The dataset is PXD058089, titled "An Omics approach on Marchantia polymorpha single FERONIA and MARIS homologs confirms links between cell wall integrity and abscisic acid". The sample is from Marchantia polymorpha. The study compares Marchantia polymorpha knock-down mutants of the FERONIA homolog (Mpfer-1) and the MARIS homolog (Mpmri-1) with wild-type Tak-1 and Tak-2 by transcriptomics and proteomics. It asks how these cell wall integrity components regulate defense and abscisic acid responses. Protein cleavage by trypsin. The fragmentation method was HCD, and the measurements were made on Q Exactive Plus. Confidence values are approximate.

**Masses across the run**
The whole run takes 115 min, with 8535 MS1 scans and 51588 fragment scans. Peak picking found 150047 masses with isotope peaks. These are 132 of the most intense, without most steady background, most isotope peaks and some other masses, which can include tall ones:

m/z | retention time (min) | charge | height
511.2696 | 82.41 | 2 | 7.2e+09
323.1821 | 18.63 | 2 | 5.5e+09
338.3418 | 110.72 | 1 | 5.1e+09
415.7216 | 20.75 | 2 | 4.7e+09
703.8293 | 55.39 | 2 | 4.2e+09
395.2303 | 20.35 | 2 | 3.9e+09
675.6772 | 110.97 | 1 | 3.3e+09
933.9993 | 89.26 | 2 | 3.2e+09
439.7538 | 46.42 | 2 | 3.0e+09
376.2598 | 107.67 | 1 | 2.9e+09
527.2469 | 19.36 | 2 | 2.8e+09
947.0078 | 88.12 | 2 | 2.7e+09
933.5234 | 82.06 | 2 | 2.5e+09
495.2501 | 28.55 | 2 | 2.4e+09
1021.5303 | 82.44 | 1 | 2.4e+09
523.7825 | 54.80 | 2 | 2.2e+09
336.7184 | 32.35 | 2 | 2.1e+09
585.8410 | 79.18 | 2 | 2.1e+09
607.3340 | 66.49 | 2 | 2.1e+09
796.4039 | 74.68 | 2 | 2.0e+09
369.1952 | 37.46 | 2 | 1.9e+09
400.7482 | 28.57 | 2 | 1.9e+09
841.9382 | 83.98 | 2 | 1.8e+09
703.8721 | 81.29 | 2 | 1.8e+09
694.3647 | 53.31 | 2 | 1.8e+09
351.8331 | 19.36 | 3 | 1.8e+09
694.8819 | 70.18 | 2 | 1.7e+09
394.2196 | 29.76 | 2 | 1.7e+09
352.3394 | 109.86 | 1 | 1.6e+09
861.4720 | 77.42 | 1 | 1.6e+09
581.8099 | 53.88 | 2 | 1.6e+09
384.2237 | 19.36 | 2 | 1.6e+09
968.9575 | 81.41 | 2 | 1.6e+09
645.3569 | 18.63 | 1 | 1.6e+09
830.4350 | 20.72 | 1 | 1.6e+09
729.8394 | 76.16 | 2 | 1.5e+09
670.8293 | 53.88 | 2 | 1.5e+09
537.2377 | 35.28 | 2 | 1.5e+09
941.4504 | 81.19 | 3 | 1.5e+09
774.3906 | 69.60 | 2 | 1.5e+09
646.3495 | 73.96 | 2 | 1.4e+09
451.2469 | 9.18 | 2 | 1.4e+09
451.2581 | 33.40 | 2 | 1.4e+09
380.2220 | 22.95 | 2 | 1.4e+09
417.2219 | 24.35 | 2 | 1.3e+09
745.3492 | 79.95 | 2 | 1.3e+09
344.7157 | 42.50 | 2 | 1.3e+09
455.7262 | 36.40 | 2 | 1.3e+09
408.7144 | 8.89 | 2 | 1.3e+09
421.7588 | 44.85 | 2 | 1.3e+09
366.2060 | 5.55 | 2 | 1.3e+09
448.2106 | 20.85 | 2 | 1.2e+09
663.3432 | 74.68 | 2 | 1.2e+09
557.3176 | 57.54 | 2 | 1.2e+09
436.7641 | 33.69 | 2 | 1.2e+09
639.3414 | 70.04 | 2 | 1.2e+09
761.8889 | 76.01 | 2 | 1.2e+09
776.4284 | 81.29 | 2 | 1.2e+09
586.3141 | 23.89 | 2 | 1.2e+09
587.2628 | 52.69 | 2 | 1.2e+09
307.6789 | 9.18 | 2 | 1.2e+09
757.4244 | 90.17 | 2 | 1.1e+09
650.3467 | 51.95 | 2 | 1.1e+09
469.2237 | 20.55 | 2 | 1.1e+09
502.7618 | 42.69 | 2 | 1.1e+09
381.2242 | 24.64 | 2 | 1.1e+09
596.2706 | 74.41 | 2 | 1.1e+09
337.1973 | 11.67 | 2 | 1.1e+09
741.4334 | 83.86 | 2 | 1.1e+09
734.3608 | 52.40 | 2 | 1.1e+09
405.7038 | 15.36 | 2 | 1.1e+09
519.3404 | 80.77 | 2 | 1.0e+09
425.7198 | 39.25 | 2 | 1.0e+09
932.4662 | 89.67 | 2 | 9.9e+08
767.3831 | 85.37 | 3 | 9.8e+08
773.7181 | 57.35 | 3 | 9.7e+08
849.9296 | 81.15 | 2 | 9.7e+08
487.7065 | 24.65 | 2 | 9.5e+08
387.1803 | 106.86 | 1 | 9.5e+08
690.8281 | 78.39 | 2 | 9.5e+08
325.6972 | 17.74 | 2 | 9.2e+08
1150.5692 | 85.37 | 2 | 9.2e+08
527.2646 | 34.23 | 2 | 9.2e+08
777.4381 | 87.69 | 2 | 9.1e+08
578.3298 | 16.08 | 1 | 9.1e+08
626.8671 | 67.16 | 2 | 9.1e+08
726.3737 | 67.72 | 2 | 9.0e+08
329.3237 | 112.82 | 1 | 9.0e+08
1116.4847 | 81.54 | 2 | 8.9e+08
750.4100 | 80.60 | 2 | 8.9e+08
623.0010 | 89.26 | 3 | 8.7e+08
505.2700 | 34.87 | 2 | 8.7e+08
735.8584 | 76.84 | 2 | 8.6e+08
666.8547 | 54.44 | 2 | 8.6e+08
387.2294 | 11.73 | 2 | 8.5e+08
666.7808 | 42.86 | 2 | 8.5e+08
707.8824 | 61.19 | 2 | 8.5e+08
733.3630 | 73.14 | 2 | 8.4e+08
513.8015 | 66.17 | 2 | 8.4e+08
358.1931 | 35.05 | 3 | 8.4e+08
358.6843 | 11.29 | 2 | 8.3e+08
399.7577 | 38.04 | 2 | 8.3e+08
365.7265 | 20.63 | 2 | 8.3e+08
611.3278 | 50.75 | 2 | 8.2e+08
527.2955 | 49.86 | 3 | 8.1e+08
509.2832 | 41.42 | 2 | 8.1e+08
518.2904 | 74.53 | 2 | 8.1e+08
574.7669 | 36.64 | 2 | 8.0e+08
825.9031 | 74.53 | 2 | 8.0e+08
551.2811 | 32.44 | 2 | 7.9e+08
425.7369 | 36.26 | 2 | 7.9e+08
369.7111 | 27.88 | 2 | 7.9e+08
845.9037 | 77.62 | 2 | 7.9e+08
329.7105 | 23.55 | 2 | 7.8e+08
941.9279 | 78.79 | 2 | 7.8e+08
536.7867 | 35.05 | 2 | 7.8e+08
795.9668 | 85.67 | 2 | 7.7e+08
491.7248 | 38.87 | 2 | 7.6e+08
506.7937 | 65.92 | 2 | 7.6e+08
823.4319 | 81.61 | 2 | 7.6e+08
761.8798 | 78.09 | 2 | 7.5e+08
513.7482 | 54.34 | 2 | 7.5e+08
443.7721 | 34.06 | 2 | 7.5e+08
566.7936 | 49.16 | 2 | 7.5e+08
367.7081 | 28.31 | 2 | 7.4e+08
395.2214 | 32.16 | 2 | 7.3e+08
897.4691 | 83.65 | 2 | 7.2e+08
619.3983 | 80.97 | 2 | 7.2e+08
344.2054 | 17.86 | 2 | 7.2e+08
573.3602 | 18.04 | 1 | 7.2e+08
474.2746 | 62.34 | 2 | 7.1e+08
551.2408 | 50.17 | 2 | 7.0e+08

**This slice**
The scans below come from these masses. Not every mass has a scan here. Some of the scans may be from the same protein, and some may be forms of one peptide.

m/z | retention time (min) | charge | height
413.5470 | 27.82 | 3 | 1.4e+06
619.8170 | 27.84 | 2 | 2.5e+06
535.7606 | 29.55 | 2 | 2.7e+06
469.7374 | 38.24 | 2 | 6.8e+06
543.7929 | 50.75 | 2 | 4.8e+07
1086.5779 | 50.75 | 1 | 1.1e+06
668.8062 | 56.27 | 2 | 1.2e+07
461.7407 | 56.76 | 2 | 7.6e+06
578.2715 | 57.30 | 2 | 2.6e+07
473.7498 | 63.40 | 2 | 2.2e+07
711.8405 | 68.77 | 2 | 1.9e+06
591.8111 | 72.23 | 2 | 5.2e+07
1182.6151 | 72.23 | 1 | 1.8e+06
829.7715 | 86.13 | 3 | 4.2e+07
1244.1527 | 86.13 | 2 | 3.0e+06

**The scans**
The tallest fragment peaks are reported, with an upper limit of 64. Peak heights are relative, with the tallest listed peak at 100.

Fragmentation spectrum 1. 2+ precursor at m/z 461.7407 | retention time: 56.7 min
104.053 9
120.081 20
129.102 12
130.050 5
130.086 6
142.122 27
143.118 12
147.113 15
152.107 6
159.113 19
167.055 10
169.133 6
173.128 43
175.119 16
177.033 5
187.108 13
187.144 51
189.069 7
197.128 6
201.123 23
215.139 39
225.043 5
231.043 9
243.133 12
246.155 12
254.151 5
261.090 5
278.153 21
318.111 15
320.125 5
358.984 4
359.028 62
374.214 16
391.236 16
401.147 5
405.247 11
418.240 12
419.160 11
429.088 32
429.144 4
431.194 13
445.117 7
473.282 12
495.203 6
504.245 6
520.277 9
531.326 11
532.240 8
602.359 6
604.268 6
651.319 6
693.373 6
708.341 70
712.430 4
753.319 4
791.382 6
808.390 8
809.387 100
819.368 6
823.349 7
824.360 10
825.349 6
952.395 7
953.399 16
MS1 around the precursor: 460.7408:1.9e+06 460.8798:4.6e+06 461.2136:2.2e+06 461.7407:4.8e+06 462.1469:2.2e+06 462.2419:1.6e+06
Candidate: ITGMELMK (confidence 99%)
Matched peaks: 809.387 y7+ | 708.341 y6+ | 187.144 a2+ | 215.139 b2+ | 278.153 y2+ | 374.214 y3-NH3+ | 391.236 y3+ | 318.111 internal GME | 147.113 y1+ | 431.194 internal GMEL | 129.102 y1-H2O+ | 243.133 internal EL | 419.160 internal TGME | 104.053 imm(M) | 520.277 y4+ | 532.240 b5+ | 189.069 internal GM | 651.319 y5+ | 130.086 y1-NH3+ | 504.245 a5+ | 791.382 y7-H2O+ | 197.128 b2-H2O+ | 261.090 internal ME | 254.151 b3-H2O+

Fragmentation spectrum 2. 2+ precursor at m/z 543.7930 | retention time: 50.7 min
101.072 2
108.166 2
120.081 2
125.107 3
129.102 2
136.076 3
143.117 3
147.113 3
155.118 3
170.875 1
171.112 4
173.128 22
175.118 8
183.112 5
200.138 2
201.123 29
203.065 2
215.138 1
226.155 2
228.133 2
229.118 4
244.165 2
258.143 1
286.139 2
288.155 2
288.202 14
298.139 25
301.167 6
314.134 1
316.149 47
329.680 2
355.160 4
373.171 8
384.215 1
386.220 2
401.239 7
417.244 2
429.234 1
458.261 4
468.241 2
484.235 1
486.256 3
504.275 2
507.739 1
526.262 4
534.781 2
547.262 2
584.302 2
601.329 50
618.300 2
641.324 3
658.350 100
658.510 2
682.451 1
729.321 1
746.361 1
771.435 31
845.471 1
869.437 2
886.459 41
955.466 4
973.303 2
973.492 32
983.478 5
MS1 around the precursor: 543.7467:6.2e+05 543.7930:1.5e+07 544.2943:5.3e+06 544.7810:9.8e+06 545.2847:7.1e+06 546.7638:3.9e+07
Candidate: LSDLGPSEIR (confidence 99%)
Matched peaks: 658.350 y6+ | 601.329 y5+ | 316.149 b3+ | 886.459 y8+ | 973.492 y9+ | 771.435 y7+ | 201.123 b2+ | 298.139 b3-H2O+ | 173.128 a2+ | 288.202 y2+ | 175.118 y1+ | 373.171 internal SDLG | 401.239 a4+ | 301.167 y5++ | 183.112 b2-H2O+ | 229.118 internal DL | 171.112 internal LG | 458.261 a5+ | 641.324 y6-NH3+ | 143.117 internal LG-CO | 486.256 b5+ | 417.244 y3+ | 504.275 y4+ | 534.781 precursor-H2O++ | 329.680 y6++ | 869.437 y8-NH3+ | 584.302 y5-NH3+ | 386.220 y7++ | 288.155 a3+ | 286.139 internal DLG | 203.065 internal SD | 468.241 b5-H2O+ | 429.234 b4+ | 314.134 internal PSE

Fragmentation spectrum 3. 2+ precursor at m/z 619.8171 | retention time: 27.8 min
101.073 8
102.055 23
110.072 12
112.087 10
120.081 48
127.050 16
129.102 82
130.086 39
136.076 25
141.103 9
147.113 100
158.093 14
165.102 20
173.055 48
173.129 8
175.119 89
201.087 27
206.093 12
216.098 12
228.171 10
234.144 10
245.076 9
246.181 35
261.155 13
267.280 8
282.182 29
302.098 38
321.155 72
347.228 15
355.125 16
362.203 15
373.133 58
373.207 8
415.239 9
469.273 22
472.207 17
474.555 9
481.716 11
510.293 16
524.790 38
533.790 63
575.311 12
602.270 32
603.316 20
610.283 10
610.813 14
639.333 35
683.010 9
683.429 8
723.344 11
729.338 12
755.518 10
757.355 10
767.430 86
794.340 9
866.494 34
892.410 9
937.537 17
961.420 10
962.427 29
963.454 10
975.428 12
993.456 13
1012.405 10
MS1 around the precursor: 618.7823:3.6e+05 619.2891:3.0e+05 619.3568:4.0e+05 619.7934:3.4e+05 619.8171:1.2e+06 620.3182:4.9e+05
Candidate: GDEAVKEYTVK (confidence 99%)
Matched peaks: 147.113 y1+ | 767.430 y6+ | 129.102 y1-H2O+ | 533.790 y9++ | 373.133 b4+ | 173.055 b2+ | 130.086 y1-NH3+ | 302.098 b3+ | 524.790 y9-H2O++ | 246.181 y2+ | 639.333 y5+ | 866.494 y7+ | 201.087 internal EA | 136.076 imm(Y) | 102.055 imm(E) | 469.273 y8++ | 937.537 y8+ | 472.207 b5+ | 355.125 b4-H2O+ | 510.293 y4+ | 347.228 y3+ | 610.813 precursor-H2O++ | 993.456 b9+ | 975.428 b9-H2O+ | 729.338 b7+ | 228.171 y2-H2O+ | 892.410 b8+ | 245.076 internal DE

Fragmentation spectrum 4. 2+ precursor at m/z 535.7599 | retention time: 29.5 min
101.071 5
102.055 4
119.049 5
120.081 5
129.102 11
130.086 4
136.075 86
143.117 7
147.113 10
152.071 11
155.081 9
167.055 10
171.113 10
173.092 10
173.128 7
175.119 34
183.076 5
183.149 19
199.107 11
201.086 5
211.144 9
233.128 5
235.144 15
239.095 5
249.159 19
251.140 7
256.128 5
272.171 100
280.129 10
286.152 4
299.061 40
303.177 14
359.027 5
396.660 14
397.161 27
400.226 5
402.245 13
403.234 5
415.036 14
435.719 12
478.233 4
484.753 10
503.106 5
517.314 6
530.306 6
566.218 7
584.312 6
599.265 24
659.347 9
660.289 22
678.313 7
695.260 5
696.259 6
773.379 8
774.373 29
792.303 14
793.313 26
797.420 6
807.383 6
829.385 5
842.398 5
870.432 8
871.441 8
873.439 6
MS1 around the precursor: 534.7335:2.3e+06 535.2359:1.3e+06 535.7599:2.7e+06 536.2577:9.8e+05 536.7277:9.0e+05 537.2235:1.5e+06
Candidate: EAPLGSEDPR (confidence 99%)
Matched peaks: 272.171 y2+ | 175.119 y1+ | 599.265 internal PLGSED | 660.289 y6+ | 435.719 y8++ | 280.129 b3-H2O+ | 173.092 a2+ | 773.379 y7+ | 871.441 y8+ iso1 | 870.432 y8+ | 201.086 b2+ | 183.076 b2-H2O+ | 102.055 a1+

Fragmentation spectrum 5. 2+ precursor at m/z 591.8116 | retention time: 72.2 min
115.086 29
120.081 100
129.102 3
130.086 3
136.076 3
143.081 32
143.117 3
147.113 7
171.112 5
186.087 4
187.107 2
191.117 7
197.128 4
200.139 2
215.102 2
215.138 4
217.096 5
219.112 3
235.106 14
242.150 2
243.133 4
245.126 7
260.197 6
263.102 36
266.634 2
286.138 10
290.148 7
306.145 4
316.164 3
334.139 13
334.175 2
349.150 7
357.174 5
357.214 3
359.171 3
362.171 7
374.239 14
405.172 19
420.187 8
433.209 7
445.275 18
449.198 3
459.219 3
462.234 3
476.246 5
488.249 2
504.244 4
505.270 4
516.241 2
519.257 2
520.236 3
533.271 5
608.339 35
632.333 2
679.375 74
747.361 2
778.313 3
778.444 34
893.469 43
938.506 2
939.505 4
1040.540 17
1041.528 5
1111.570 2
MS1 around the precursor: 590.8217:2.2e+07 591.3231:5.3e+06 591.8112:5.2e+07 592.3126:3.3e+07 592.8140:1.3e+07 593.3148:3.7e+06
Candidate: AAFDVAYANIK (confidence 99%)
Matched peaks: 120.081 imm(F) | 679.375 y6+ | 893.469 y8+ | 263.102 internal FD | 608.339 y5+ | 778.444 y7+ | 143.081 b2+ | 115.086 a2+ | 405.172 b4+ | 445.275 y4+ | 1040.540 y9+ | 235.106 internal AY | 374.239 y3+ | 334.139 internal AFD | 286.138 internal DVA | 420.187 internal AYAN | 433.209 internal AFDV | 191.117 internal AF-CO | 290.148 b3+ | 349.150 internal YAN | 147.113 y1+ | 362.171 internal FDV | 260.197 y2+ | 171.112 internal VA | 476.246 a5+ | 504.244 b5+ | 306.145 internal AYA | 186.087 internal AN | 129.102 y1-H2O+ | 143.117 internal VA-CO | 130.086 y1-NH3+ | 219.112 internal AF | 357.214 y3-NH3+ | 462.234 internal YANI | 136.076 imm(Y) | 215.102 internal DV | 334.175 internal VAY | 1111.570 y10+ | 187.107 internal DV-CO

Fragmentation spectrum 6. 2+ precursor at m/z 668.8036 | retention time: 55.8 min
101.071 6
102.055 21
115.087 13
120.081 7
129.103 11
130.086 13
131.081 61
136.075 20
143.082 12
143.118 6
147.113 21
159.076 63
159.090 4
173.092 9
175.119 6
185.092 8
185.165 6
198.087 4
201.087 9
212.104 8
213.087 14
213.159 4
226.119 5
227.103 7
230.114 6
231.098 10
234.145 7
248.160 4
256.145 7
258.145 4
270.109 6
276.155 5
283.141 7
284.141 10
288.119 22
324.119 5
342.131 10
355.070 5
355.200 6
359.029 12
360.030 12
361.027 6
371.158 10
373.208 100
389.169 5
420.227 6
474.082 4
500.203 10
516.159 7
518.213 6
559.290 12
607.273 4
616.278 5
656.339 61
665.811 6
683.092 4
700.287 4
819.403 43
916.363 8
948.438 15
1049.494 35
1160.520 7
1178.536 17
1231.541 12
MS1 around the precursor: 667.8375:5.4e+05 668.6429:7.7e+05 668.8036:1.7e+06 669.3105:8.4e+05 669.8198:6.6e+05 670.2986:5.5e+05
Candidate: SAETEYPWPEK (confidence 99%)
Matched peaks: 373.208 y3+ | 159.076 b2+ | 131.081 a2+ | 656.339 y5+ | 819.403 y6+ | 1049.494 y8+ | 288.119 b3+ | 102.055 imm(E) | 147.113 y1+ | 136.075 imm(Y) | 1178.536 y9+ | 948.438 y7+ | 213.087 internal ET-H2O | 130.086 y1-NH3+ | 559.290 y4+ | 129.103 y1-H2O+ | 231.098 internal ET | 284.141 internal PW | 500.203 b5-H2O+ | 371.158 b4-H2O+ | 201.087 internal AE | 173.092 internal AE-CO | 227.103 internal PE | 1160.520 y9-H2O+ | 256.145 internal PW-CO | 270.109 b3-H2O+ | 518.213 b5+ | 355.200 y3-H2O+ | 389.169 b4+ | 276.155 y2+ | 159.090 imm(W) | 258.145 y2-H2O+

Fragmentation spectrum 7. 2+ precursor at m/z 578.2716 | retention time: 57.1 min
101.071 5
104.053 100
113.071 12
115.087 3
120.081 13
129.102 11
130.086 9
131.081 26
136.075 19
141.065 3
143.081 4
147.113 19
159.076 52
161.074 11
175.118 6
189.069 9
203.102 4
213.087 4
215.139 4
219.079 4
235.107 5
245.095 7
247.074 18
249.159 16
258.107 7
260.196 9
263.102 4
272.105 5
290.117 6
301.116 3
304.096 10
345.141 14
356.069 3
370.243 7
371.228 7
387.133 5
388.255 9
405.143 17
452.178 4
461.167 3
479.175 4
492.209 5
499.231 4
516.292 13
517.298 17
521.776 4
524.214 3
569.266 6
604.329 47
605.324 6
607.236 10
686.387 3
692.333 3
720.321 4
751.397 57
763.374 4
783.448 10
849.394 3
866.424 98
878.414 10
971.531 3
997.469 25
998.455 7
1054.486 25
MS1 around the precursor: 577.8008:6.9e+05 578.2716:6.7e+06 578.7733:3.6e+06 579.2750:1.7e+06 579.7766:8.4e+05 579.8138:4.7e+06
Candidate: TGMDFSEQIK (confidence 99%)
Matched peaks: 104.053 imm(M) | 866.424 y7+ | 751.397 y6+ | 159.076 b2+ | 604.329 y5+ | 131.081 a2+ | 1054.486 y9+ | 997.469 y8+ | 147.113 y1+ | 247.074 internal MD | 405.143 b4+ | 517.298 y4+ | 345.141 internal SEQ | 120.081 imm(F) | 161.074 internal GM-CO | 129.102 y1-H2O+ | 304.096 internal GMD | 260.196 y2+ | 189.069 internal GM | 130.086 y1-NH3+ | 388.255 y3+ | 371.228 y3-NH3+ | 258.107 internal EQ | 370.243 y3-H2O+ | 290.117 b3+ | 569.266 precursor-H2O++ | 387.133 b4-H2O+ | 101.071 imm(Q) | 272.105 b3-H2O+ | 235.107 internal FS | 492.209 internal FSEQ | 263.102 internal DF | 499.231 y8++ | 479.175 internal DFSE | 219.079 internal MD-CO | 141.065 b2-H2O+ | 849.394 y7-NH3+

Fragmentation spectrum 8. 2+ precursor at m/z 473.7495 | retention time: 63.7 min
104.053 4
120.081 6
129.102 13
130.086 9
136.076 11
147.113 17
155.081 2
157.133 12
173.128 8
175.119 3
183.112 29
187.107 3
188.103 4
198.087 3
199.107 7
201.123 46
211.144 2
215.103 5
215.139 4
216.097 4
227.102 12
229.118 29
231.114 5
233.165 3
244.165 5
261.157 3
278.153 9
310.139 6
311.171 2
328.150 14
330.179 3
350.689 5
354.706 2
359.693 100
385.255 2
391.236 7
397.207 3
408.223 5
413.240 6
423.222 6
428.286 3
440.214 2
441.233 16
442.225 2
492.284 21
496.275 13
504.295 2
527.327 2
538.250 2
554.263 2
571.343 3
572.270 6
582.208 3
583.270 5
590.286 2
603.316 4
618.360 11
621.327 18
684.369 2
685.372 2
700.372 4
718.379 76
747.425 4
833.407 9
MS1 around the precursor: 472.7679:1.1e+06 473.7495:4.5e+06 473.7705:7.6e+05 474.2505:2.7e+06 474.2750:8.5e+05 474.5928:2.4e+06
Candidate: LDPETLMK (confidence 99%)
Matched peaks: 359.693 y6++ | 718.379 y6+ | 201.123 a2+ | 229.118 b2+ | 492.284 y4+ | 621.327 y5+ | 147.113 y1+ | 441.233 internal PETL | 328.150 internal PET | 129.102 y1-H2O+ | 227.102 internal PE | 833.407 y7+ | 130.086 y1-NH3+ | 278.153 y2+ | 391.236 y3+ | 199.107 internal PE-CO | 572.270 internal PETLM | 310.139 internal PET-H2O | 350.689 y6-H2O++ | 215.139 internal TL | 104.053 imm(M) | 603.316 y5-H2O+ | 700.372 y6-H2O+ | 538.250 b5-H2O+ | 311.171 y5++

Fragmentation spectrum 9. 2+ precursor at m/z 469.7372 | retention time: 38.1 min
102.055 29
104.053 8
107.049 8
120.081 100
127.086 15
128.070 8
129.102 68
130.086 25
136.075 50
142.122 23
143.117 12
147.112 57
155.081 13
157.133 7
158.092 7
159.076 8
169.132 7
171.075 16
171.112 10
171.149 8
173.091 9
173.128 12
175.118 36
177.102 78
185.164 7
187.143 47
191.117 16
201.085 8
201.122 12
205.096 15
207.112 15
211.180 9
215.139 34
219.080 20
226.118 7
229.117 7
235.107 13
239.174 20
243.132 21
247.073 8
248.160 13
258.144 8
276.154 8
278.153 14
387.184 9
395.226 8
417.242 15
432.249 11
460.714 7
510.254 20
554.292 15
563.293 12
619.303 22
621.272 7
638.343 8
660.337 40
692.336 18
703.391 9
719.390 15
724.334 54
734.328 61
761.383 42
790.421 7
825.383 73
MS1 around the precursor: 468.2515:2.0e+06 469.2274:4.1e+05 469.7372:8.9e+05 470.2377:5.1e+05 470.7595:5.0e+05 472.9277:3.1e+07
Relative to scan 1, the neutral mass is about 15.99 Da heavier. Shared peaks include scan 1's b2+, y1+ and y2+. Shifted by that mass: scan 1's y6+ to 724.334, y7+ to 825.383.
Candidate: ITGM[+15.9949]ELMK (confidence 95%)
Matched peaks: 825.383 y7+ | 129.102 y1-H2O+ | 147.112 y1+ | 724.334 y6+ | 187.143 a2+ | 761.383 y7-CH4SO+ | 660.337 y6-CH4SO+ | 215.139 b2+ | 102.055 imm(E) | 130.086 y1-NH3+ | 278.153 y2+ | 104.053 imm(M)

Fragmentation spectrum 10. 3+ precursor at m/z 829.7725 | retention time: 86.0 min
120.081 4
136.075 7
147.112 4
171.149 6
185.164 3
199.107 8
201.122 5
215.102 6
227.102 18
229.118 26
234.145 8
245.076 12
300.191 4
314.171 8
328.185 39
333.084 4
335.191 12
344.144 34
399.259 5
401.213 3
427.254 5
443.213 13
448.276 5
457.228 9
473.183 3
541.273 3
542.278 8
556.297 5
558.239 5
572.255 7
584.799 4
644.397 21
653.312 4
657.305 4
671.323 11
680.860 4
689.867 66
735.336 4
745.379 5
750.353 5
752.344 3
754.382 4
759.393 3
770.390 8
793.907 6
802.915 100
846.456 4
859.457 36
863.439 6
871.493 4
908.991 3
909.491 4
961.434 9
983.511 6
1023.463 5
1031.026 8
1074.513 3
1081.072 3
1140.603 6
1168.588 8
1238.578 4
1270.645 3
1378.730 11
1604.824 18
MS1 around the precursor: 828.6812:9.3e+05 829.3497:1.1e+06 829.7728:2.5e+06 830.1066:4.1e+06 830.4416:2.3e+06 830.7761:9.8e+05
Candidate: LDVVDEVIPEPLGGAHSDPVLTSK (confidence 99%)
Matched peaks: 802.915 y16++ | 689.867 y14++ | 328.185 b3+ | 859.457 y17++ | 344.144 internal VDE | 229.118 b2+ | 644.397 y6+ | 1604.824 y16+ | 227.102 internal PE | 443.213 internal VVDE | 245.076 internal DE | 335.191 y3+ | 671.323 b6+ | 1378.730 y14+ | 457.228 internal DEVI | 199.107 internal PE-CO | 1168.588 y12+ | 770.390 b7+ | 1031.026 y20++ | 234.145 y2+ | 542.278 b5+ | 314.171 internal DVV | 215.102 internal DV | 983.511 y9+ | 793.907 y16-H2O++ | 201.122 a2+ | 399.259 a4+ | 427.254 b4+ | 745.379 y15-H2O++ | 448.276 y4+ | 300.191 a3+ | 909.491 y18++ iso1 | 846.456 y8+ | 754.382 y15++ | 147.112 y1+ | 584.799 y12++ | 680.860 y14-H2O++ | 653.312 b6-H2O+ | 908.991 y18++

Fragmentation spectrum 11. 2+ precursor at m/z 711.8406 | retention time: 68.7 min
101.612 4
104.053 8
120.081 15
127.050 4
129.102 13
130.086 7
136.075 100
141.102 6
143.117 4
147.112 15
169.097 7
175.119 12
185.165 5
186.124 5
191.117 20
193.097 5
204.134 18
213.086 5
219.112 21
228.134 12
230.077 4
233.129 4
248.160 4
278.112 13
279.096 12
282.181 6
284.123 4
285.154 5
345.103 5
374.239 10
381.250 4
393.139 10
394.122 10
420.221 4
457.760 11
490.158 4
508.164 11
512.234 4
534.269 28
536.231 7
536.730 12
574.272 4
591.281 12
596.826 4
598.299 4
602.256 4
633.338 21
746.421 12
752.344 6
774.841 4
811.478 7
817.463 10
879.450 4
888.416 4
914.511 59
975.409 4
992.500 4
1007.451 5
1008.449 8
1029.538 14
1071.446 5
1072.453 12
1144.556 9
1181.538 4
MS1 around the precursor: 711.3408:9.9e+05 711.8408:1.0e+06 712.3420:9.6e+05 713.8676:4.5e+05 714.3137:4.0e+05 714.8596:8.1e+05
Candidate: GGYDDPALVC[+57.0215]GIGK at M+1 (confidence 99%)
Matched peaks: 136.075 imm(Y) | 914.511 y9+ | 534.269 y5+ | 633.338 y6+ | 204.134 y2+ | 147.112 y1+ | 1029.538 y10+ | 278.112 b3+ | 129.102 y1-H2O+ | 279.096 internal YD | 746.421 y7+ | 228.134 internal GIG | 457.760 y9++ | 508.164 b5+ | 374.239 y4+ | 817.463 y8+ | 394.122 internal YDD | 393.139 b4+ | 1144.556 y11+ | 169.097 internal PA | 130.086 y1-NH3+ | 282.181 internal PAL | 141.102 internal PA-CO | 213.086 internal DP | 186.124 y2-H2O+ | 381.250 internal PALV | 490.158 b5-H2O+ | 284.123 internal DPA | 888.416 b9+ | 598.299 internal PALVC[+57.0215]G

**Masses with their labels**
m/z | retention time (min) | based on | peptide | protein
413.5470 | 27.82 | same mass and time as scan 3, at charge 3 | GDEAVKEYTVK | histidinol dehydrogenase (A0AAF6BPU0)
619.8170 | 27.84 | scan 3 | GDEAVKEYTVK | histidinol dehydrogenase (A0AAF6BPU0)
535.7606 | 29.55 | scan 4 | EAPLGSEDPR | acetyl-CoA carboxytransferase (A0A176W7B8)
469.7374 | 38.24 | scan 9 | ITGM[+15.9949]ELMK | acetyl-CoA carboxytransferase (A0A176W7B8)
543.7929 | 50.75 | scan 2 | LSDLGPSEIR | histidinol dehydrogenase (A0AAF6BPU0)
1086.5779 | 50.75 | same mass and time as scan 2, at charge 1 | LSDLGPSEIR | histidinol dehydrogenase (A0AAF6BPU0)
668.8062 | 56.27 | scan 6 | SAETEYPWPEK | acetyl-CoA carboxytransferase (A0A176W7B8)
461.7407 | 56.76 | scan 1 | ITGMELMK | acetyl-CoA carboxytransferase (A0A176W7B8)
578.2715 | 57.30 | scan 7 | TGMDFSEQIK | acetyl-CoA carboxytransferase (A0A176W7B8)
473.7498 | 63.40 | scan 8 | LDPETLMK | acetyl-CoA carboxytransferase (A0A176W7B8)
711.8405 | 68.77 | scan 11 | GGYDDPALVC[+57.0215]GIGK at M+1 | acetyl-CoA carboxytransferase (A0A176W7B8)
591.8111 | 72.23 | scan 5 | AAFDVAYANIK | histidinol dehydrogenase (A0AAF6BPU0)
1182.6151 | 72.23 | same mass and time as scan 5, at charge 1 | AAFDVAYANIK | histidinol dehydrogenase (A0AAF6BPU0)
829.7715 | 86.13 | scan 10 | LDVVDEVIPEPLGGAHSDPVLTSK | acetyl-CoA carboxytransferase (A0A176W7B8)
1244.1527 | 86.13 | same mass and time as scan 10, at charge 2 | LDVVDEVIPEPLGGAHSDPVLTSK | acetyl-CoA carboxytransferase (A0A176W7B8)

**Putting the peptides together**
- Scans 1, 4, 6, 7, 8, 9, 10 and 11: 7 peptides of acetyl-CoA carboxytransferase (AXG93_223s1210, A0A176W7B8). These scans cover residues 179-189, 240-249, 302-315, 461-492, 508-515 and 545-554 of its 587 residues.
- Scans 2, 3 and 5: 3 peptides of histidinol dehydrogenase (Mp_6g08280, A0AAF6BPU0). These scans cover residues 108-117, 145-155 and 182-192 of its 536 residues.